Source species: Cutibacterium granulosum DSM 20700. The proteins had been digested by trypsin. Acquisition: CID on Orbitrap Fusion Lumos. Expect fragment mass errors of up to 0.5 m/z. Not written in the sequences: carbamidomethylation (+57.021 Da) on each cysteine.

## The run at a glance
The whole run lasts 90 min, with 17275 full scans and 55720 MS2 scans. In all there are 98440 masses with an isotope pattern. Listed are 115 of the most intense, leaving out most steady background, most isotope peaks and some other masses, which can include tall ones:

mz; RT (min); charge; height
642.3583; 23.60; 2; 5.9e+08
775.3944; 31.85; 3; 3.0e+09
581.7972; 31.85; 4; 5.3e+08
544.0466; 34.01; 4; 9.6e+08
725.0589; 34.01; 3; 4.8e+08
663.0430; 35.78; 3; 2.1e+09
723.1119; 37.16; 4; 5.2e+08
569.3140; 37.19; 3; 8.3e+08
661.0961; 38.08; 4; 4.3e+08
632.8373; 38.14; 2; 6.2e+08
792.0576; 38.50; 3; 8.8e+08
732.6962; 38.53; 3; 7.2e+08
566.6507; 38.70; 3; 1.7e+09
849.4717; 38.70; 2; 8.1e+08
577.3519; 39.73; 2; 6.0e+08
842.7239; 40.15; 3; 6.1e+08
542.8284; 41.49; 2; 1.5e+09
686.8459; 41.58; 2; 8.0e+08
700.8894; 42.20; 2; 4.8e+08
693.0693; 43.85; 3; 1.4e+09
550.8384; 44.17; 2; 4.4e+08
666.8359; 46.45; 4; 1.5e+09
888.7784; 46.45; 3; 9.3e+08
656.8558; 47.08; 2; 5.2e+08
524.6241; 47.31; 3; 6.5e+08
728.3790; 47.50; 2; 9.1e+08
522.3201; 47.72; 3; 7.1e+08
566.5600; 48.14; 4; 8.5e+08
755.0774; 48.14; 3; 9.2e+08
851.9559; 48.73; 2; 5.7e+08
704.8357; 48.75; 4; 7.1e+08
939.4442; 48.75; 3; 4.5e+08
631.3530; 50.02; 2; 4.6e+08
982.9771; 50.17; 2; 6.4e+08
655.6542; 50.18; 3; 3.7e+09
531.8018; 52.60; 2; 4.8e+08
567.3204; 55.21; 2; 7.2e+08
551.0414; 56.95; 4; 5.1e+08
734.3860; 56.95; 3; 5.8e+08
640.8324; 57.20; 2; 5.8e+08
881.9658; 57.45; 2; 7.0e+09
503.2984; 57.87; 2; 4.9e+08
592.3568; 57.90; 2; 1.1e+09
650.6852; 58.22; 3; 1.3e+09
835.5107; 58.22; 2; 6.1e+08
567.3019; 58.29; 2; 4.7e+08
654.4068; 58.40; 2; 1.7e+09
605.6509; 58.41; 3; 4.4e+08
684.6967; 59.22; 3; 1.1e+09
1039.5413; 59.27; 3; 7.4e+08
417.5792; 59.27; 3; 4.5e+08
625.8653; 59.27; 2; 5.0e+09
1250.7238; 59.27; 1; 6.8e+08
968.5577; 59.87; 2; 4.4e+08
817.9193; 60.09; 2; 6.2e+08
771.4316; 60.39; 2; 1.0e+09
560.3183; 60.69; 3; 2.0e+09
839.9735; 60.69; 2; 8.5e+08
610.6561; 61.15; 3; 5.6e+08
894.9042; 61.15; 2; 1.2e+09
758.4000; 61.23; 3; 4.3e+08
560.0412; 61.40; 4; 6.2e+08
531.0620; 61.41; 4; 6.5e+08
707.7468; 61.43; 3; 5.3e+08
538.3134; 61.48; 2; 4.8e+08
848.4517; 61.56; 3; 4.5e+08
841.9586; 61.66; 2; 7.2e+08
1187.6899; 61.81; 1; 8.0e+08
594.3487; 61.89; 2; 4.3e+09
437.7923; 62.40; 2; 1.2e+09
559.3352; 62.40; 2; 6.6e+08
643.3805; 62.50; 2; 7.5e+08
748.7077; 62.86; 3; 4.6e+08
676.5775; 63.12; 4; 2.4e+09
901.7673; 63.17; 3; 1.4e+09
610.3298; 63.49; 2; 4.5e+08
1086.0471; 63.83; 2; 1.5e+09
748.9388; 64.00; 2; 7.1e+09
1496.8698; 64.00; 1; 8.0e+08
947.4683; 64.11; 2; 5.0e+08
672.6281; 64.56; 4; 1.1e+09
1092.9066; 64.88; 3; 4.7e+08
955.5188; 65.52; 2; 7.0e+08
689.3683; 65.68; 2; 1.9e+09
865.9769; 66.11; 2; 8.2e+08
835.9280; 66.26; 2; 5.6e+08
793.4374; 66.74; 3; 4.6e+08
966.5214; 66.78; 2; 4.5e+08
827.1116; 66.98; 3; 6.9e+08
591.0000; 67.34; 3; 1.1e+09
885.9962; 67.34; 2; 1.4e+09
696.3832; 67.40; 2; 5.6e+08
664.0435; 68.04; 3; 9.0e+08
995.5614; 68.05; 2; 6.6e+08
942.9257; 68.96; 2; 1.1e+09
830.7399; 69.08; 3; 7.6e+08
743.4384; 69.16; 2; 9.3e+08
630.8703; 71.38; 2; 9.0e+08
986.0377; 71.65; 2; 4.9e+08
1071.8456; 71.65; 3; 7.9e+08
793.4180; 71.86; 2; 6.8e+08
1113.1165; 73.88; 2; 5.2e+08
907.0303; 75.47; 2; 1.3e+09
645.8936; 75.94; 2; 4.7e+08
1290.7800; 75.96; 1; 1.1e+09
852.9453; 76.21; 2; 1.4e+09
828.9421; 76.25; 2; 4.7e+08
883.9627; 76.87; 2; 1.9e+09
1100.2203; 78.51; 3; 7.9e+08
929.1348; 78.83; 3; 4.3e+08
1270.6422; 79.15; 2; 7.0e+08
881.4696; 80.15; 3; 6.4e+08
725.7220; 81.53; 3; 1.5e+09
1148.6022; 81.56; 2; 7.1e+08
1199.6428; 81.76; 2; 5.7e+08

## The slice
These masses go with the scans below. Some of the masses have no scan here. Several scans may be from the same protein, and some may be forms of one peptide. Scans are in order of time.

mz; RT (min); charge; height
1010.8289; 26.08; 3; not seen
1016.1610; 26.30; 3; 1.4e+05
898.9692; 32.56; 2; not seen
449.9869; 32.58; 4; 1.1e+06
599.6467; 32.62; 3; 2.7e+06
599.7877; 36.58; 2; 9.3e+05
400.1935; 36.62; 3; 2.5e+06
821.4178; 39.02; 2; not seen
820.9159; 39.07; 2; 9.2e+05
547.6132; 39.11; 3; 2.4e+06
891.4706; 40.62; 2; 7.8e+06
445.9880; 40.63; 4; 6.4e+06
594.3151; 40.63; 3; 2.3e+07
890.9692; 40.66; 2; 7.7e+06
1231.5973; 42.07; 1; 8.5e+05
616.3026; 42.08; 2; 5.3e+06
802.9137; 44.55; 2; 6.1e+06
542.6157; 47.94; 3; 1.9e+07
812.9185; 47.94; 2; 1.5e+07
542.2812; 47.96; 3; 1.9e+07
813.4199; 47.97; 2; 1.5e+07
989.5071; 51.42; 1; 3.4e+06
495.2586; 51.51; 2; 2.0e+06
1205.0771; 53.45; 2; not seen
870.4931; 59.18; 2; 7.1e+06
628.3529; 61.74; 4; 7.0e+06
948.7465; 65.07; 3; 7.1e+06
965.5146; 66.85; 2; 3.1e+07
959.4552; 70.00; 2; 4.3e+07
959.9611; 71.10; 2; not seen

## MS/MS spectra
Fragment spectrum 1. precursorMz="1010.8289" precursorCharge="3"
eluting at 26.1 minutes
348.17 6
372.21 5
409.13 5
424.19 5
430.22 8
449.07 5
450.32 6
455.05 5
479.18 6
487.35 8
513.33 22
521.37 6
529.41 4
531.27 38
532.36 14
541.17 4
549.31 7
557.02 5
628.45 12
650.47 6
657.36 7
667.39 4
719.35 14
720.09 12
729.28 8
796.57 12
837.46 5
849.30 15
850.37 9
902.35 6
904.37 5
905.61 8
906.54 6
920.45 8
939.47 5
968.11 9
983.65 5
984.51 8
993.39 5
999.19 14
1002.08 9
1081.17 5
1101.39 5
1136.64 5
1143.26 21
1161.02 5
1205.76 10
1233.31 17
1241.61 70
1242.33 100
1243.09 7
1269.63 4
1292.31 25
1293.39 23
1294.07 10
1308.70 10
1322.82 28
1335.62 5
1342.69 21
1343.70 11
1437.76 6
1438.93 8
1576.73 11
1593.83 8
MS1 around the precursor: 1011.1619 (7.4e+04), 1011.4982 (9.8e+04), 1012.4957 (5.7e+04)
Interpreted peaks:
1241.61  y27++
531.27  b6-H2O
1292.31  y28++
1342.69  y29++
849.30  y18++
532.36  b6-H2O M+1
719.35  y15++ or a8
796.57  y17-H2O++
1593.83  b18
729.28  b8-H2O
430.22  b5-H2O
984.51  b11-H2O
549.31  b6
902.35  y9
1437.76  y15
1269.63  y13
Putative IDs:
#1 ASGMTTPTPSASASSSATPAPAAKPTQSTSPGK | 90%
Protein: Probable endolytic peptidoglycan transglycosylase RlpA (rlpA, U1FE69)

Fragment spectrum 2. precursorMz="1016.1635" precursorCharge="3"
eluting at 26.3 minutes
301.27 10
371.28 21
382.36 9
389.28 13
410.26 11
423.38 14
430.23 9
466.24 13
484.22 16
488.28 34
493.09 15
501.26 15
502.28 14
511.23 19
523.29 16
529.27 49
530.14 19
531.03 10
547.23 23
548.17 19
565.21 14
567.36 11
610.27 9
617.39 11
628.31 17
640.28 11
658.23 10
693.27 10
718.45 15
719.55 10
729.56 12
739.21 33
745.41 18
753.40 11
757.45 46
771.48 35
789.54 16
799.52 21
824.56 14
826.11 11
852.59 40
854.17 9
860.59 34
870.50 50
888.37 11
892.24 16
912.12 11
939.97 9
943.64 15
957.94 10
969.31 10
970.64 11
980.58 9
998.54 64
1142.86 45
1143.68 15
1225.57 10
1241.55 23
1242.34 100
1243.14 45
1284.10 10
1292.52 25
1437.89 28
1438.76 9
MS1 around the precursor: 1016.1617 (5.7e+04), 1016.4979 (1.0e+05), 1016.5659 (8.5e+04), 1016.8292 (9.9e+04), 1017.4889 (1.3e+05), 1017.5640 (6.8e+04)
Interpreted peaks:
1142.86  y25++
860.59  b9
1437.89  y15 or b16
1292.52  y28++
371.28  y4-NH3
745.41  b8-H2O
565.21  b6
301.27  y3
854.17  b19++
Putative IDs:
#1 ASGM(+15.99)TTPTPSASASSSATPAPAAKPTQSTSPGK | 90%
Protein: Probable endolytic peptidoglycan transglycosylase RlpA (rlpA, U1FE69)

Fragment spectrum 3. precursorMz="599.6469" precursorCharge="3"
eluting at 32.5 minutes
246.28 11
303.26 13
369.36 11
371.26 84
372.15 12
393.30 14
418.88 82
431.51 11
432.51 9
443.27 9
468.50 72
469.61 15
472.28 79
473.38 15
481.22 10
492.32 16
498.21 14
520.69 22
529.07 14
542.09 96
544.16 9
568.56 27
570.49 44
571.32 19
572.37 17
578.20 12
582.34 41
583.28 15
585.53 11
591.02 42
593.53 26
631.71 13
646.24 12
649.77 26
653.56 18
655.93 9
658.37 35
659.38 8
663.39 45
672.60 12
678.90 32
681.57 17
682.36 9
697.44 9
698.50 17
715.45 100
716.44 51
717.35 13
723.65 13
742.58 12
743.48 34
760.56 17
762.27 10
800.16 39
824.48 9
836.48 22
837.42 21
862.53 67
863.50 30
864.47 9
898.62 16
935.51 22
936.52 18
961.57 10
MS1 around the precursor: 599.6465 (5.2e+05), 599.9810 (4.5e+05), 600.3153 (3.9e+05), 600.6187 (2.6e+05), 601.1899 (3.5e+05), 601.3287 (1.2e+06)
Interpreted peaks:
715.45  y6
542.09  b10++
371.26  y3
418.88  b8++
472.28  y4
468.50  b9++
862.53  y7
716.44  y6 M+1
663.39  b12++
570.49  b11++
658.37  y5
863.50  y7 M+1
935.51  b9
836.48  b8
653.56  y12++
492.32  b4
473.38  y4 M+1
393.30  b3
372.15  y3 M+1
961.57  y8
481.22  y8++
697.44  y6-H2O
659.38  y5 M+1
Putative IDs:
#1 RVHVTGADVM(+15.99)GWTPVR | 99%
Protein: Probable endolytic peptidoglycan transglycosylase RlpA (rlpA, U1FE69)

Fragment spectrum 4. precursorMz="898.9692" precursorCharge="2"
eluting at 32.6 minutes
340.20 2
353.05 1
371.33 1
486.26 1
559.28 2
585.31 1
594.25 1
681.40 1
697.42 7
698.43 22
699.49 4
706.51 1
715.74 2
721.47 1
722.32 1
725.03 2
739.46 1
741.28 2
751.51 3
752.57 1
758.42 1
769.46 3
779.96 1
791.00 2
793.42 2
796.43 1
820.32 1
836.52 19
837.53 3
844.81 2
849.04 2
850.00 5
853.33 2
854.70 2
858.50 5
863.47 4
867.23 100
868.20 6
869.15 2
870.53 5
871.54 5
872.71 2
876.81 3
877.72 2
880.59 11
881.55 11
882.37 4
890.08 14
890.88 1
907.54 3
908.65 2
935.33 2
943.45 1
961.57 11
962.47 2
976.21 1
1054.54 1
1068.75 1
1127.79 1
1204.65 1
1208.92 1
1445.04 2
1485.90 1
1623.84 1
Interpreted peaks:
698.43  y6-NH3
836.52  b8
890.08  precursor-H2O++
961.57  y8
697.42  y6-H2O
699.49  y6-NH3 M+1
837.53  b8 M+1
907.54  a9
962.47  y8 M+1
Putative IDs:
#1 RVHVTGADVM(+15.99)GWTPVR | 90%
Protein: Probable endolytic peptidoglycan transglycosylase RlpA (rlpA, U1FE69)

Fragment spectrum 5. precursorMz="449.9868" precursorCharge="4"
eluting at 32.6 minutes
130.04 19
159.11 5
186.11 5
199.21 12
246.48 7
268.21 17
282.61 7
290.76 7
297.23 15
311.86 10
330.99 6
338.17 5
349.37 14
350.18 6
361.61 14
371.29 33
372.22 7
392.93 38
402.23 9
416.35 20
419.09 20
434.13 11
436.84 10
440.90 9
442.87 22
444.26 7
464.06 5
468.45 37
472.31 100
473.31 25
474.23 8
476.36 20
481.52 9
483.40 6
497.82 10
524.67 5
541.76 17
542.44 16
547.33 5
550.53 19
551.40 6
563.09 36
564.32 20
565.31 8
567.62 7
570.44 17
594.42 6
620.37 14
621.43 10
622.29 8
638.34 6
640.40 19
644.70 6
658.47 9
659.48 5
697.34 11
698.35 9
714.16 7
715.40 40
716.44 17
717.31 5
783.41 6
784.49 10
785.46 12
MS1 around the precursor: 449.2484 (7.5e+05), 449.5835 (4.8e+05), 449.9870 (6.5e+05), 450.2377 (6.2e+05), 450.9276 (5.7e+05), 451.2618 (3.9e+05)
The same neutral mass as scan 3, in a different charge state and at about the same time. The peaks in common include scan 3's b8++, b9++, b11++, y3, y4, y5, y6 and y8++.
Interpreted peaks:
472.31  y4
715.40  y6
468.45  b9++
371.29  y3
473.31  y4 M+1
442.87  b12+++
419.09  b8++
640.40  y5-H2O
570.44  b11++
716.44  y6 M+1
297.23  b5++
361.61  b7++ or b10+++
697.34  y6-H2O
658.47  y5
481.52  y8++
372.22  y3 M+1
714.16  b13++
159.11  Imm-W
186.11  y3++
Putative IDs:
#1 RVHVTGADVM(+15.99)GWTPVR | 99%
Protein: Probable endolytic peptidoglycan transglycosylase RlpA (rlpA, U1FE69)

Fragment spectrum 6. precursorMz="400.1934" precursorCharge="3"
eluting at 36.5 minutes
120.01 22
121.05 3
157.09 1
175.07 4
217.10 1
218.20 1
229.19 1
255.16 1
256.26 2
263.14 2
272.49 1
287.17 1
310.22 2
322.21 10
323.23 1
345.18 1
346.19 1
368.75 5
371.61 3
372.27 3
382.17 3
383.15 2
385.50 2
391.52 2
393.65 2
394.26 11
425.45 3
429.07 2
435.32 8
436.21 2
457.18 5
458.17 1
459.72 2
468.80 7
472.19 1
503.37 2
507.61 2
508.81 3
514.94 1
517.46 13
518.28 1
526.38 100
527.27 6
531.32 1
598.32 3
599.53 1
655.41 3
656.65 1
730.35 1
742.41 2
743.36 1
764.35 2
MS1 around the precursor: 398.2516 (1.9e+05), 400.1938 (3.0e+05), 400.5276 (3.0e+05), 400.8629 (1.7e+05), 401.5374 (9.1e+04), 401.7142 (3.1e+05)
Interpreted peaks:
526.38  y9++
120.01  Imm-F
517.46  y9-H2O++
394.26  precursor-H2O+++
322.21  y2
435.32  y3
468.80  y8++
457.18  b4
175.07  y1
655.41  y5
598.32  y4
263.14  b2
764.35  b7
436.21  y3 M+1
742.41  y6
743.36  y6 M+1
458.17  b4 M+1
Putative IDs:
#1 FN(+0.98)GHSGYIFR | 99%
Protein: Probable endolytic peptidoglycan transglycosylase RlpA (rlpA, U1FE69)

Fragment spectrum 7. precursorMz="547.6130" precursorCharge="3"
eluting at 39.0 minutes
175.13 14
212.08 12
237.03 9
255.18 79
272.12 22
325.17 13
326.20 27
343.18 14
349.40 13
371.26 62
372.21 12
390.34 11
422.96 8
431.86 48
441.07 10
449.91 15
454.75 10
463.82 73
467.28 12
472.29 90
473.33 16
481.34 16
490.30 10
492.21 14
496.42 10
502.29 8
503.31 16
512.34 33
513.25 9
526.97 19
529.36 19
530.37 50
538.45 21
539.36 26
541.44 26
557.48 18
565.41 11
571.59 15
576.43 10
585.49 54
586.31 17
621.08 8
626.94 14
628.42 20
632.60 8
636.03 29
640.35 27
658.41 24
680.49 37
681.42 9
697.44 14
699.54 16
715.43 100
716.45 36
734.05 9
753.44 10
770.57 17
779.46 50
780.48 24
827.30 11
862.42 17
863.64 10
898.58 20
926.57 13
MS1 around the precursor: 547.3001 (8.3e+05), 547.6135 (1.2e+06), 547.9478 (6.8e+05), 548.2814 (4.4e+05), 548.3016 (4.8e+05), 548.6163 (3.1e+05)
Against scan 5, this peptide measures about 156.10 Da lighter. Recurring here: that scan's y3, y4, y5, y6 and y8++. Shifted by that mass, divided by the ion's charge: scan 5's b9++ to 390.34 (b8++ here), b11++ to 492.21 (b10++ here), b13++ to 636.03 (b12++ here).
Interpreted peaks:
715.43  y6
472.29  y4
463.82  b9++
371.26  y3
585.49  b11++
779.46  b8
431.86  y7++
680.49  b7
716.45  y6 M+1
636.03  b12++
640.35  y5-H2O
780.48  b8 M+1
658.41  y5
862.42  y7
481.34  y8++
473.33  y4 M+1
492.21  b10++
626.94  b12-H2O++
175.13  y1
697.44  y6-H2O
372.21  y3 M+1
390.34  b8++
565.41  b6 or y10-H2O++
454.75  b9-H2O++
576.43  b11-H2O++
734.05  b14++
681.42  b7 M+1
422.96  y7-H2O++
Putative IDs:
#1 VHVTGADVM(+15.99)GWTPVR | 99%
Protein: Probable endolytic peptidoglycan transglycosylase RlpA (rlpA, U1FE69)

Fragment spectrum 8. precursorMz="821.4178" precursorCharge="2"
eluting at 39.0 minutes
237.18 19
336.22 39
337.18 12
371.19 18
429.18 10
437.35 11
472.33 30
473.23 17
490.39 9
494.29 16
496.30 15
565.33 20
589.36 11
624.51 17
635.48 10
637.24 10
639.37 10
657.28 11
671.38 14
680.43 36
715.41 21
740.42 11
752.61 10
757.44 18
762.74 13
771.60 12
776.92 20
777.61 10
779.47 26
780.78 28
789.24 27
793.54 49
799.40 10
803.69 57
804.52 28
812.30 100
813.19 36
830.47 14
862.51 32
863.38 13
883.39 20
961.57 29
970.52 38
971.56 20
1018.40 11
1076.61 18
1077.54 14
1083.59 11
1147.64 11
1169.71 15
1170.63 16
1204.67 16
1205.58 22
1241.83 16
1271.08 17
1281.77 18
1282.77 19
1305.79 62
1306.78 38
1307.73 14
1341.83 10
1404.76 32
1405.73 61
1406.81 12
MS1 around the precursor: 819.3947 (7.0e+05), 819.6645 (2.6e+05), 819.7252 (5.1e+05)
Interpreted peaks:
812.30  precursor-H2O++
1305.79  y12
336.22  b3
1306.78  y12 M+1
680.43  b7
862.51  y7
1404.76  y13
472.33  y4
961.57  y8
779.47  b8
715.41  y6
565.33  b6
237.18  b2
1076.61  y9
371.19  y3
1204.67  y11
494.29  b5
1169.71  b11
1077.54  y9 M+1
863.38  y7 M+1
771.60  y14++
1147.64  y10
437.35  b4
Putative IDs:
#1 VHVTGADVM(+15.99)GWTPVR selected as M+1 | 99%
Protein: Probable endolytic peptidoglycan transglycosylase RlpA (rlpA, U1FE69)

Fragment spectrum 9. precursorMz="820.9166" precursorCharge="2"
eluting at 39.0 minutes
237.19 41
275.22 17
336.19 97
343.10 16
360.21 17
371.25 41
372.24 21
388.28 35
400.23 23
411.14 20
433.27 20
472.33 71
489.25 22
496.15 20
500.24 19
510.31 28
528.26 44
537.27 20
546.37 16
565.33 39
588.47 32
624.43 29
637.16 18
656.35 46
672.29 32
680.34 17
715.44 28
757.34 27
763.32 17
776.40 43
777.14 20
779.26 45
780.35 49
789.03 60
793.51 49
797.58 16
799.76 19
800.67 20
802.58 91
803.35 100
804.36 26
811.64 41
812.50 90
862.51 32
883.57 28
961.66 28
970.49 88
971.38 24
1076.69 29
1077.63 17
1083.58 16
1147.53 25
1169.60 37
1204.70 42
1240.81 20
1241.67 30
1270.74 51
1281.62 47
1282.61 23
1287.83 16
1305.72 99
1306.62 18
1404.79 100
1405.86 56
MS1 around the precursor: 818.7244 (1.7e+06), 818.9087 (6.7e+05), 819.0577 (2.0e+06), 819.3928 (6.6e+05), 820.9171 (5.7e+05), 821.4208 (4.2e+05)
The same neutral mass as scan 7, at another charge and at about the same time. Shared peaks include scan 7's b7, y3, y4, y6 and y7.
Interpreted peaks:
1404.79  y13
1305.72  y12
336.19  b3
472.33  y4
1405.86  y13 M+1
1270.74  b12
1204.70  y11
371.25  y3
237.19  b2
811.64  precursor-H2O++
565.33  b6
1169.60  b11
862.51  y7
1076.69  y9
715.44  y6
961.66  y8
1147.53  y10
537.27  a6
1306.62  y12 M+1
680.34  b7
1077.63  y9 M+1
Putative IDs:
#1 VHVTGADVM(+15.99)GWTPVR | 99%
Protein: Probable endolytic peptidoglycan transglycosylase RlpA (rlpA, U1FE69)

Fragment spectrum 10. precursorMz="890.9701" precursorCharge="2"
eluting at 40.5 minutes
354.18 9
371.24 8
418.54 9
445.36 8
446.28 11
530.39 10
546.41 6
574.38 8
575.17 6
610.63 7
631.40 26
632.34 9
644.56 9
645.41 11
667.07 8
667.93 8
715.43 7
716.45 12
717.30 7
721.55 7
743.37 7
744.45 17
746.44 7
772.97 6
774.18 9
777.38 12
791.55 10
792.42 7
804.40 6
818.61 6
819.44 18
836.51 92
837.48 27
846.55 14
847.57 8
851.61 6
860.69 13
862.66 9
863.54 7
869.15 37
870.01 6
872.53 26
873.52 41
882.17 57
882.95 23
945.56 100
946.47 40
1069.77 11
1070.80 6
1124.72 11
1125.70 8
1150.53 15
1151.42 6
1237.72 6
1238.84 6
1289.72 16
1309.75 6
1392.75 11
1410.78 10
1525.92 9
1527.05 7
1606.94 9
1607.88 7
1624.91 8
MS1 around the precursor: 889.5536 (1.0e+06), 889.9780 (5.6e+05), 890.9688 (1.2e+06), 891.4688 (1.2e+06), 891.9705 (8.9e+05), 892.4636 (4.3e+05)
Relative to scan 3, this peptide measures about 15.99 Da lighter. The peaks in common include that scan's b8, y3 and y6. Moved by the same mass, divided by the ion's charge: that scan's y7 to 846.55, y8 to 945.56, y12++ to 645.41.
Interpreted peaks:
945.56  y8
836.51  b8
882.17  precursor-H2O++
946.47  y8 M+1
837.48  b8 M+1
819.44  b8-NH3
1289.72  y12
846.55  y7
645.41  y12++
1392.75  b13-H2O
1410.78  b13
1525.92  y14
1606.94  b15
371.24  y3
847.57  y7 M+1
1624.91  y15
1527.05  y14 M+1
715.43  y6
721.55  b7
818.61  b8-H2O
1309.75  b12
Putative IDs:
#1 RVHVTGADVMGWTPVR | 99%
Protein: Probable endolytic peptidoglycan transglycosylase RlpA (rlpA, U1FE69)

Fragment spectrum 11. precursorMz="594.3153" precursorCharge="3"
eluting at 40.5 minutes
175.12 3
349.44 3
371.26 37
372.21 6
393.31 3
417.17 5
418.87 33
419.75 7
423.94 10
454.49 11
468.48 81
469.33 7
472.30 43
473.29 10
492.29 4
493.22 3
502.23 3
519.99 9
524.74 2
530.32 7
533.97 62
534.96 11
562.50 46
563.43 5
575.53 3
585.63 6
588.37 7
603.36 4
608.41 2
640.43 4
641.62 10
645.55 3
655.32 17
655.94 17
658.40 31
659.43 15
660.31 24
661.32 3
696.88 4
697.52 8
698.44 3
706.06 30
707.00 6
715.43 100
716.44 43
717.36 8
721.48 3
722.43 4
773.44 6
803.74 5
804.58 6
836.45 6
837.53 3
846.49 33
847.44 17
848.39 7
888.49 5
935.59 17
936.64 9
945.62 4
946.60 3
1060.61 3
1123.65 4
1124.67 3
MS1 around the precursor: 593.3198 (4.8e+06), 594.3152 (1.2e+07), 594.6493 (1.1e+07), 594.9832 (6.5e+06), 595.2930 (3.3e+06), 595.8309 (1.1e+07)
Same neutral mass as scan 10, in a different charge state and at about the same time. The peaks in common include that scan's b7, b8, y3, y6, y7, y8 and y12++.
Interpreted peaks:
715.43  y6
468.48  b9++
533.97  b10++
562.50  b11++
716.44  y6 M+1
472.30  y4
371.26  y3
418.87  b8++
846.49  y7
658.40  y5
706.06  b13++
847.44  y7 M+1
935.59  b9
655.32  b12++
659.43  y5 M+1
423.94  y7++
936.64  b9 M+1
836.45  b8
372.21  y3 M+1
492.29  b4
945.62  y8
640.43  y5-H2O
1123.65  b11
696.88  b13-H2O++
721.48  b7
946.60  y8 M+1
645.55  y12++
1060.61  y9
175.12  y1
1124.67  b11 M+1
393.31  b3
837.53  b8 M+1
Putative IDs:
#1 RVHVTGADVMGWTPVR | 99%
Protein: Probable endolytic peptidoglycan transglycosylase RlpA (rlpA, U1FE69)

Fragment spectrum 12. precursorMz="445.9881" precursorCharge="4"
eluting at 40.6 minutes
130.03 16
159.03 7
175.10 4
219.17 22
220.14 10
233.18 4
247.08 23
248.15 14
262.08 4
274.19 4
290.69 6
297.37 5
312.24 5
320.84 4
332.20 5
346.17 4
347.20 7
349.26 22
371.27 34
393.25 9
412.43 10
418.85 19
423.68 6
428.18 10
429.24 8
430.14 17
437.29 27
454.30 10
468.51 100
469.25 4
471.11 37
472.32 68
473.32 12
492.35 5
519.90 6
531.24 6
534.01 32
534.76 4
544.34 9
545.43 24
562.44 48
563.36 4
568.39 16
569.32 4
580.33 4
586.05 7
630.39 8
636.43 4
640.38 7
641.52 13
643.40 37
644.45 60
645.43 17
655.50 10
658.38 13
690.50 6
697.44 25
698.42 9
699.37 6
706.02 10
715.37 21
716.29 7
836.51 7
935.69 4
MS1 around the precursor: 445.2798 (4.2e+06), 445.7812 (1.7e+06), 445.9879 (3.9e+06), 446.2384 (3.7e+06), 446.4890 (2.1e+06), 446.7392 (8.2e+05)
Same neutral mass as scan 11, at another charge and at about the same time. Shared peaks include scan 11's b11++, b12++, b13++, y1, y3, y4, y5 and y6.
Interpreted peaks:
468.51  b9++
472.32  y4
562.44  b11++
471.11  b13+++
371.27  y3
534.01  b10++
437.29  b12+++
247.08  b4++
715.37  y6
418.85  b8++
658.38  y5
655.50  b12++
454.30  y4-H2O
706.02  b13++
393.25  b3
836.51  b8
159.03  Imm-W
716.29  y6 M+1
640.38  y5-H2O
492.35  b4
297.37  b5++
175.10  y1
274.19  y2
935.69  b9
Putative IDs:
#1 RVHVTGADVMGWTPVR | 99%
Protein: Probable endolytic peptidoglycan transglycosylase RlpA (rlpA, U1FE69)

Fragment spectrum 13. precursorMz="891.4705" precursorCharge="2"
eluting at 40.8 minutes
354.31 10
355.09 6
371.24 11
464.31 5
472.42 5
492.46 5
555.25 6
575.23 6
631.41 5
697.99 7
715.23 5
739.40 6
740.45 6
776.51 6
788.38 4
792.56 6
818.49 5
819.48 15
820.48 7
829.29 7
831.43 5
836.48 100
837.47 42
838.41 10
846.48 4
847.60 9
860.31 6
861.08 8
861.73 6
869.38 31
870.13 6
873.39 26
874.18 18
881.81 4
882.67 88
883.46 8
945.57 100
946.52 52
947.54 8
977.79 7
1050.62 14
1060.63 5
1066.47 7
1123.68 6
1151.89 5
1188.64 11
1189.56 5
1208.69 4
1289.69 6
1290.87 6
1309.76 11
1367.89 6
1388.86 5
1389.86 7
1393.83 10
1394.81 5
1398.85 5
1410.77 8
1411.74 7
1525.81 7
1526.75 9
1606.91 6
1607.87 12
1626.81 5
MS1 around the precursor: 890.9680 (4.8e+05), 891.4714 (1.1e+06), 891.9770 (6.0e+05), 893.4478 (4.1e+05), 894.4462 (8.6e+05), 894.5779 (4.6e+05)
Interpreted peaks:
945.57  y8
836.48  b8
946.52  y8 M+1
837.47  b8 M+1
819.48  b8-NH3
1607.87  y15-NH3
1188.64  y11
371.24  y3
1309.76  b12
354.31  y3-NH3
1393.83  b13-NH3
1410.77  b13
1066.47  b10
1525.81  y14
820.48  b8-NH3 M+1
1411.74  b13 M+1
1289.69  y12
1123.68  b11
1290.87  y12 M+1
1060.63  y9
1388.86  y13
472.42  y4
1394.81  b13-NH3 M+1
1189.56  y11 M+1
818.49  b8-H2O
492.46  b4
464.31  a4
846.48  y7
Putative IDs:
#1 RVHVTGADVMGWTPVR selected as M+1 | 99%
Protein: Probable endolytic peptidoglycan transglycosylase RlpA (rlpA, U1FE69)

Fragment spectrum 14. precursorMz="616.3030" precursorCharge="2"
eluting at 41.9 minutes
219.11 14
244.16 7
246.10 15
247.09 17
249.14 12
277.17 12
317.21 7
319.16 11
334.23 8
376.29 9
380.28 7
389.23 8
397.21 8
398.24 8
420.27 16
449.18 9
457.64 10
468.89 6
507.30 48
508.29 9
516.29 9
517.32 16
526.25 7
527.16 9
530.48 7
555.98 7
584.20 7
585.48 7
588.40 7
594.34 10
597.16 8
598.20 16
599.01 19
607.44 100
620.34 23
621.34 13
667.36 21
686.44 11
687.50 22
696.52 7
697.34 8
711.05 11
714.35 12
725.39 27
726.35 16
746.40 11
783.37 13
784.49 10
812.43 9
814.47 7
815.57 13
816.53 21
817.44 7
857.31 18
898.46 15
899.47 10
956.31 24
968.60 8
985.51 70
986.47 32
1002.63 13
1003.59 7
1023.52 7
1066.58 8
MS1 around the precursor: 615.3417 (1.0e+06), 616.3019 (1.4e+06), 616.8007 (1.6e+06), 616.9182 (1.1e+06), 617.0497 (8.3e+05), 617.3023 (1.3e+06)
Interpreted peaks:
607.44  precursor-H2O++
985.51  y9
507.30  y5
986.47  y9 M+1
725.39  b6
620.34  y6
247.09  b2
726.35  b6 M+1
420.27  y4
898.46  y8
219.11  a2
783.37  y7
319.16  y3
899.47  y8 M+1
594.34  b5-H2O
508.29  y5 M+1
449.18  b4
812.43  b7
968.60  y9-NH3
334.23  b3
697.34  a6
317.21  b3-NH3
Putative IDs:
#1 VFSDYLSTSGR | 99%
Protein: Probable endolytic peptidoglycan transglycosylase RlpA (rlpA, U1FE69)

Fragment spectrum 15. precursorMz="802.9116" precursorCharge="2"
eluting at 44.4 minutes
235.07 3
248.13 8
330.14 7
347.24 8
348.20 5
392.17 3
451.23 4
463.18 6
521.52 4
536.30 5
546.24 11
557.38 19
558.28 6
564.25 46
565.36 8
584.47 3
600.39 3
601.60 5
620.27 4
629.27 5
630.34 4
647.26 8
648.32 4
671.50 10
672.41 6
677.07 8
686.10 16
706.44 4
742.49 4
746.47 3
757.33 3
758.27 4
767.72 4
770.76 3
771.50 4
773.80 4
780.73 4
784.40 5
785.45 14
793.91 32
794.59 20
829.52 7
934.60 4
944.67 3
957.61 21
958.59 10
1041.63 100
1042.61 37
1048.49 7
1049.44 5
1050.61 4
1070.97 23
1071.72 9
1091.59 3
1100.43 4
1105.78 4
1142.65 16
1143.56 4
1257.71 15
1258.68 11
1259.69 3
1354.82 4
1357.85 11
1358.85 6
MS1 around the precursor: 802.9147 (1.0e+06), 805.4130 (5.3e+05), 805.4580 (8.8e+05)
Interpreted peaks:
1041.63  y10
564.25  b5
1042.61  y10 M+1
793.91  precursor-H2O++
557.38  y5
1142.65  y11
686.10  y13++
1257.71  y12
1258.68  b12
546.24  b5-H2O
1357.85  b13
671.50  y6
677.07  y13-H2O++
347.24  y3
248.13  y2
565.36  b5 M+1
1048.49  b10
829.52  y8
1358.85  b13 M+1
558.28  y5 M+1
463.18  b4
1049.44  b10 M+1
348.20  b3
536.30  a5
521.52  y10++
1143.56  y11 M+1
742.49  y7
934.60  b9
235.07  b2
1259.69  b12 M+1
944.67  y9
Putative IDs:
#1 AYLDTPDSANPIVTK | 99%
Protein: Probable endolytic peptidoglycan transglycosylase RlpA (rlpA, U1FE69)

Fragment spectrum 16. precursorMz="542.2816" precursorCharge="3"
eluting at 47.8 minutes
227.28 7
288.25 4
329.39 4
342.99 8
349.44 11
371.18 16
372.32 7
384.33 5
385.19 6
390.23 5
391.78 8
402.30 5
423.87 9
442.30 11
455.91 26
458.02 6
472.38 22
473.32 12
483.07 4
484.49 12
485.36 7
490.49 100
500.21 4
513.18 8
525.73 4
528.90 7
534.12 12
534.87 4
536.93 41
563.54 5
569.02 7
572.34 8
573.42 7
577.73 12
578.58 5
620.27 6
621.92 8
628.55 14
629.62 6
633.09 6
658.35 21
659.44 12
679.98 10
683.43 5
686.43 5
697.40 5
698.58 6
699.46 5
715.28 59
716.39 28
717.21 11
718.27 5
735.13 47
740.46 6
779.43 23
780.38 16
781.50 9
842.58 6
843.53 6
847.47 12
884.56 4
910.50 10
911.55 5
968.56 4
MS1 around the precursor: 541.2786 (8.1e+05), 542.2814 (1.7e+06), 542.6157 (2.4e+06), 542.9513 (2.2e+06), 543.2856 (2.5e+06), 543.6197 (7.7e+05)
Relative to scan 7, the neutral mass is about 15.99 Da lighter. Shared peaks include that scan's b8, b8++, y3, y4, y5 and y6. Moved by the same mass, divided by the ion's charge: that scan's b9++ to 455.91, b10++ to 484.49, b11++ to 577.73, y7++ to 423.87.
Interpreted peaks:
715.28  y6
716.39  y6 M+1
455.91  b9++
779.43  b8
472.38  y4
658.35  y5
371.18  y3
484.49  b10++
659.44  y5 M+1
577.73  b11++
910.50  b9
423.87  y7++
697.40  y6-H2O
911.55  b9 M+1
390.23  b8++
Putative IDs:
#1 VHVTGADVMGWTPVR | 90%
Protein: Probable endolytic peptidoglycan transglycosylase RlpA (rlpA, U1FE69)

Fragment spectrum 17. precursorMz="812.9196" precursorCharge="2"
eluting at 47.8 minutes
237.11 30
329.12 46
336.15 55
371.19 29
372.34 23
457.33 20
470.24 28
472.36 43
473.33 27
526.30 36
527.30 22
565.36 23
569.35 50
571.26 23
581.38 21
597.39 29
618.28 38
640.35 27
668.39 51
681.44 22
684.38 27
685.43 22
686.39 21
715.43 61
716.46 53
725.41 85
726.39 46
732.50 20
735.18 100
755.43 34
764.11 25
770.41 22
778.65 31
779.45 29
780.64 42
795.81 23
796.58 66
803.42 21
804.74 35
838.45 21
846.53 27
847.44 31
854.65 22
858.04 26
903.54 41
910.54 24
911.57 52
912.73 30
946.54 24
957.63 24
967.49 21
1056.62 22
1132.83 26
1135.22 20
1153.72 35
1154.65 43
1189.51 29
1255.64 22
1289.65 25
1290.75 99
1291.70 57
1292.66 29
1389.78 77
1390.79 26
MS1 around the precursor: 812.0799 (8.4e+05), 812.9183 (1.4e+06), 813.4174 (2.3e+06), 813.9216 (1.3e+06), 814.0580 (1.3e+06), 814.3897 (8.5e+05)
The same neutral mass as scan 16, at another charge and at about the same time. Shared peaks include that scan's b9, y3, y4 and y6.
Interpreted peaks:
715.43  y6
336.15  b3
472.36  y4
1153.72  b11
237.11  b2
371.19  y3
640.35  y5-H2O
846.53  y7
1289.65  y12
910.54  b9
565.36  b6
967.49  b10
Putative IDs:
#1 VHVTGADVMGWTPVR | 99%
Protein: Probable endolytic peptidoglycan transglycosylase RlpA (rlpA, U1FE69)

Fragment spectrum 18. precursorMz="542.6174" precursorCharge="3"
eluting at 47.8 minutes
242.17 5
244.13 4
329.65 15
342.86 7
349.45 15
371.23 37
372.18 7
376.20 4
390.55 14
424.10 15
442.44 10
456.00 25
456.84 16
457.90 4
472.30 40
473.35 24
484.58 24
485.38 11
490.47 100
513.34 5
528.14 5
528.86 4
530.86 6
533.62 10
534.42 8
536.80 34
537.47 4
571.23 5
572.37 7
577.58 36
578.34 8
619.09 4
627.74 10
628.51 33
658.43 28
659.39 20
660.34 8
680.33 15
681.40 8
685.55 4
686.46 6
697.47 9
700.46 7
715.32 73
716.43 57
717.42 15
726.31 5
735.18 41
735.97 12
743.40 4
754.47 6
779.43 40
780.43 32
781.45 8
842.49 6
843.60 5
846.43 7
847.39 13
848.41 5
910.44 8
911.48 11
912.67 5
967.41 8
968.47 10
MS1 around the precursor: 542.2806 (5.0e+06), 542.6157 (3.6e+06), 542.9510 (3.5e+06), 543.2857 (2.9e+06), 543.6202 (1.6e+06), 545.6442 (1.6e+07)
Interpreted peaks:
715.32  y6
472.30  y4
779.43  b8
371.23  y3
577.58  b11++
658.43  y5
456.00  b9++
484.58  b10++
424.10  y7++
680.33  b7
329.65  y5++
390.55  b8++
627.74  b12++
697.47  y6-H2O
910.44  b9
681.40  b7 M+1
967.41  b10
372.18  y3 M+1
846.43  y7
754.47  y14-H2O++
530.86  y9++
Putative IDs:
#1 VHVTGADVMGWTPVR selected as M+1 | 99%
Protein: Probable endolytic peptidoglycan transglycosylase RlpA (rlpA, U1FE69)

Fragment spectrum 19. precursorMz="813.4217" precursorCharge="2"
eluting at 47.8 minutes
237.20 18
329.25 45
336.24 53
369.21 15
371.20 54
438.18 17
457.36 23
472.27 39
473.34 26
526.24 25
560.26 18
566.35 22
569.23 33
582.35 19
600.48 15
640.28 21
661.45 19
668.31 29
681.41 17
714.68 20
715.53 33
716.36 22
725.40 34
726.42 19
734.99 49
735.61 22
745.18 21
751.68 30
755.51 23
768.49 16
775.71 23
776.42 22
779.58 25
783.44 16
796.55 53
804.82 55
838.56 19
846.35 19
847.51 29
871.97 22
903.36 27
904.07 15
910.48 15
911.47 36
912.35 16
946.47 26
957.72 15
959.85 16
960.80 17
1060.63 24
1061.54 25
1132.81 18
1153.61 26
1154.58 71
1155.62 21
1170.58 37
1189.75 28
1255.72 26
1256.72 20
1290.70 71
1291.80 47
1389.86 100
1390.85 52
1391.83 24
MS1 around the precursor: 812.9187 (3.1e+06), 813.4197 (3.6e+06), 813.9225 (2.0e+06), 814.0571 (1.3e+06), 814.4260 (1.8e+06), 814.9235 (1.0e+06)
Interpreted peaks:
804.82  precursor-NH3++
371.20  y3
336.24  b3
472.27  y4
715.53  y6
1153.61  b11
779.58  b8
1060.63  y9
566.35  y10++
846.35  y7
237.20  b2
910.48  b9
Putative IDs:
#1 VHVTGADVMGWTPVR selected as M+1 | 99%
Protein: Probable endolytic peptidoglycan transglycosylase RlpA (rlpA, U1FE69)

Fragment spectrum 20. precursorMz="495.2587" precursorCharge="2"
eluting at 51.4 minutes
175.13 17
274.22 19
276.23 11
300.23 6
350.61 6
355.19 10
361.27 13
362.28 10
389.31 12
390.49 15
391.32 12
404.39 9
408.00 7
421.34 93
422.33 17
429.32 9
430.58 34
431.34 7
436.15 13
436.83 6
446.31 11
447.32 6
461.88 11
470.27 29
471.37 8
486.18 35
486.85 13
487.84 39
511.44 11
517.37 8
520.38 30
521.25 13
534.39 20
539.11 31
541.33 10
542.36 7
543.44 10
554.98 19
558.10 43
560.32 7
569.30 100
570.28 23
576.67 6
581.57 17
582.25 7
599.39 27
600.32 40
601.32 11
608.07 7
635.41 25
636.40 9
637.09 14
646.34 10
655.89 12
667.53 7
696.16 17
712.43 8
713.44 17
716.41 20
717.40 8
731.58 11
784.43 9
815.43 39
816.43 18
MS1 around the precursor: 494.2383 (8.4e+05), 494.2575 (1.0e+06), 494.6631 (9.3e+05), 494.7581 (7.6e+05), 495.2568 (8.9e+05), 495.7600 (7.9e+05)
Interpreted peaks:
569.30  b6
421.34  y3
815.43  b8
486.18  precursor-H2O++
520.38  y4
470.27  b5
635.41  y5
570.28  b6 M+1
716.41  b7
274.22  y2
816.43  b8 M+1
422.33  y3 M+1
175.13  y1
521.25  y4 M+1
541.33  a6
355.19  b4
636.40  y5 M+1
471.37  b5 M+1
717.40  b7 M+1
Putative IDs:
#1 (-17.03)-QATADVFVR | 98%
Protein: Probable endolytic peptidoglycan transglycosylase RlpA (rlpA, U1FE69)

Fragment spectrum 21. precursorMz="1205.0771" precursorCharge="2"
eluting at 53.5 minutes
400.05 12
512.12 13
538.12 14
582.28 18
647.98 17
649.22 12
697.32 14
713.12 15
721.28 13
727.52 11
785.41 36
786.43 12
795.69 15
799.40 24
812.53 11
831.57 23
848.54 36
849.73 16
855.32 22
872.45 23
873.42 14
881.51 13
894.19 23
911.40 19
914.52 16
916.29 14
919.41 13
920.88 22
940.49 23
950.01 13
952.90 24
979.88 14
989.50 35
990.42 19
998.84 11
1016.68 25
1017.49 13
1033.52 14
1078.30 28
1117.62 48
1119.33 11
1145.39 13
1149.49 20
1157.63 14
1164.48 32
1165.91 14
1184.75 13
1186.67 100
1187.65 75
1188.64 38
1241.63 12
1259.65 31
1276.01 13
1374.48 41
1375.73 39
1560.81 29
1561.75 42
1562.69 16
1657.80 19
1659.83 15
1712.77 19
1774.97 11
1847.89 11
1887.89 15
Interpreted peaks:
1117.62  y11
1375.73  b13-NH3
1188.64  y12
848.54  b8
785.41  y7
1259.65  y13
1560.81  y15
1016.68  y10 or b9-H2O
872.45  y8
831.57  b8-NH3
1149.49  b10
849.73  b8 M+1
1887.89  b19-NH3
1659.83  y16
873.42  y8 M+1
786.43  y7 M+1
1241.63  y13-H2O
1847.89  b18
Putative IDs:
#1 FATTTLNVWDAATGSSHSGEISR selected as M+1 | 95%
#2 FATTTLN(+0.98)VWDAATGSSHSGEISR | 5%
Protein: Probable endolytic peptidoglycan transglycosylase RlpA (rlpA, U1FE69)

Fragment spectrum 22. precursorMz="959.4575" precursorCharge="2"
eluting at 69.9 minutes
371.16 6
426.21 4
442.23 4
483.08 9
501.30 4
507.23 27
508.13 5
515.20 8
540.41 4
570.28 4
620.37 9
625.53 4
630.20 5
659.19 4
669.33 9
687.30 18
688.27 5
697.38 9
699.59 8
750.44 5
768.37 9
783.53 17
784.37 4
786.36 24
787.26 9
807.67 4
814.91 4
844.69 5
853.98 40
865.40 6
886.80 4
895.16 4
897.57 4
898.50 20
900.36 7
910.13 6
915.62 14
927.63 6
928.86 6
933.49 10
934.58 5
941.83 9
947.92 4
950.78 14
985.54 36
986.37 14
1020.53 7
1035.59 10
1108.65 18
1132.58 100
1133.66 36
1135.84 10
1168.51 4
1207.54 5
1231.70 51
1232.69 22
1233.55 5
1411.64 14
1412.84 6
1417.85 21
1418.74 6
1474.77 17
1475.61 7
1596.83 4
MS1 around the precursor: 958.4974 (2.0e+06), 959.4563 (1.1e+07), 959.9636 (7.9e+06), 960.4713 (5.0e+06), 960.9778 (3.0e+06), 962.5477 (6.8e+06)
Against scan 14, this peptide measures about 686.31 Da heavier. The peaks in common include scan 14's y5, y6, y7, y8 and y9. Shifted by that mass: that scan's b2 to 933.49 (b9 here), b3 to 1020.53 (b10 here), b6 to 1411.64 (b13 here).
Interpreted peaks:
1132.58  y10
1231.70  y11
985.54  y9
1133.66  y10 M+1
507.23  y5
786.36  b8
1232.69  y11 M+1
1417.85  y12
898.50  y8
687.30  b7
783.53  y7
1474.77  y13
915.62  b9-H2O
986.37  y9 M+1
1411.64  b13
950.78  precursor-H2O++
933.49  b9
768.37  b8-H2O
620.37  y6
483.08  b6-H2O
669.33  b7-H2O
787.26  b8 M+1
1020.53  b10
1475.61  y13 M+1
910.13  y17++
1418.74  y12 M+1
688.27  b7 M+1
934.58  b9 M+1
508.13  y5 M+1
784.37  y7 M+1
501.30  b6
426.21  b5-H2O
Putative IDs:
#1 VGDATGWVFSDYLSTSGR | 99%
Protein: Probable endolytic peptidoglycan transglycosylase RlpA (rlpA, U1FE69)

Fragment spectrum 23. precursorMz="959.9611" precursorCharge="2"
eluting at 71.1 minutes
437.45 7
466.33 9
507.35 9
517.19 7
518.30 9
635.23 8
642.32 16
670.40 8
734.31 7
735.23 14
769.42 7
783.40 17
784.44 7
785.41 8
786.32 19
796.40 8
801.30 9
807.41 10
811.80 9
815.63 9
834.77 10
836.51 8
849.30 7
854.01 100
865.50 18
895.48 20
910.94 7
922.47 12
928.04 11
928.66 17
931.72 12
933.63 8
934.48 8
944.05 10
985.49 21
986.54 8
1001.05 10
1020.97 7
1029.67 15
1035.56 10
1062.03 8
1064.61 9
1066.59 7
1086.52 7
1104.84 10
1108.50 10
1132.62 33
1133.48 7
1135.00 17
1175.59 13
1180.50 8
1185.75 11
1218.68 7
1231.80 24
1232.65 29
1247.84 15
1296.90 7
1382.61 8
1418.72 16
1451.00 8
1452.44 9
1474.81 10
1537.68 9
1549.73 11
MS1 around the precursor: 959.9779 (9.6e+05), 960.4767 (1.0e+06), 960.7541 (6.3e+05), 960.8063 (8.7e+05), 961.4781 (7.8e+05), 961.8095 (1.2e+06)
Interpreted peaks:
1132.62  y10
1231.80  y11
985.49  y9
786.32  b8
783.40  y7
1474.81  y13
507.35  y5
986.54  y9 M+1
933.63  b9
1133.48  y10 M+1
769.42  b8-NH3
784.44  y7 M+1
Putative IDs:
#1 VGDATGWVFSDYLSTSGR selected as M+1 | 90%
Protein: Probable endolytic peptidoglycan transglycosylase RlpA (rlpA, U1FE69)

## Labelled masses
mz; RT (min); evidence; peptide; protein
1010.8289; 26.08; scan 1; ASGMTTPTPSASASSSATPAPAAKPTQSTSPGK; rlpA
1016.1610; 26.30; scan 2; ASGM(+15.99)TTPTPSASASSSATPAPAAKPTQSTSPGK; rlpA
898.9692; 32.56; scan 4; RVHVTGADVM(+15.99)GWTPVR; rlpA
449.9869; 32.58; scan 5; RVHVTGADVM(+15.99)GWTPVR; rlpA
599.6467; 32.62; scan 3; RVHVTGADVM(+15.99)GWTPVR; rlpA
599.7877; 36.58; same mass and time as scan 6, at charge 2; FN(+0.98)GHSGYIFR; rlpA
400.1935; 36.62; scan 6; FN(+0.98)GHSGYIFR; rlpA
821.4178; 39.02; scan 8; VHVTGADVM(+15.99)GWTPVR selected as M+1; rlpA
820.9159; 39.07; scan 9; VHVTGADVM(+15.99)GWTPVR; rlpA
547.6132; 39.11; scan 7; VHVTGADVM(+15.99)GWTPVR; rlpA
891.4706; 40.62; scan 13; RVHVTGADVMGWTPVR selected as M+1; rlpA
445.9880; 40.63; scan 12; RVHVTGADVMGWTPVR; rlpA
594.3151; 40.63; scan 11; RVHVTGADVMGWTPVR; rlpA
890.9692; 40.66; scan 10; RVHVTGADVMGWTPVR; rlpA
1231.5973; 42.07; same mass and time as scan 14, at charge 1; VFSDYLSTSGR; rlpA
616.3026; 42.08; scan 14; VFSDYLSTSGR; rlpA
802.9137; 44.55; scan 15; AYLDTPDSANPIVTK; rlpA
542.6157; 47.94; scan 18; VHVTGADVMGWTPVR selected as M+1; rlpA
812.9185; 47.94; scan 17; VHVTGADVMGWTPVR; rlpA
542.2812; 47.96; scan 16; VHVTGADVMGWTPVR; rlpA
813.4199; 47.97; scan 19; VHVTGADVMGWTPVR selected as M+1; rlpA
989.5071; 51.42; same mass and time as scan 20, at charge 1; (-17.03)-QATADVFVR; rlpA
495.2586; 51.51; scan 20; (-17.03)-QATADVFVR; rlpA
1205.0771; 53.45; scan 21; FATTTLNVWDAATGSSHSGEISR selected as M+1; rlpA
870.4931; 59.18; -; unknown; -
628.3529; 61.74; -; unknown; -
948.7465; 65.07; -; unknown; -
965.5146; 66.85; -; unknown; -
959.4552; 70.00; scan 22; VGDATGWVFSDYLSTSGR; rlpA
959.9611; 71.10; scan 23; VGDATGWVFSDYLSTSGR selected as M+1; rlpA

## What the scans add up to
- Scans 1, 2, 3, 4, 5, 6, 7, 8, 9, 10, 11, 12, 13, 14, 15, 16, 17, 18, 19, 20, 21, 22 and 23: 9 peptides of Probable endolytic peptidoglycan transglycosylase RlpA (rlpA, U1FE69). These scans cover residues 41-49, 67-107, 157-174, 272-304 and 420-442 of its 603 residues.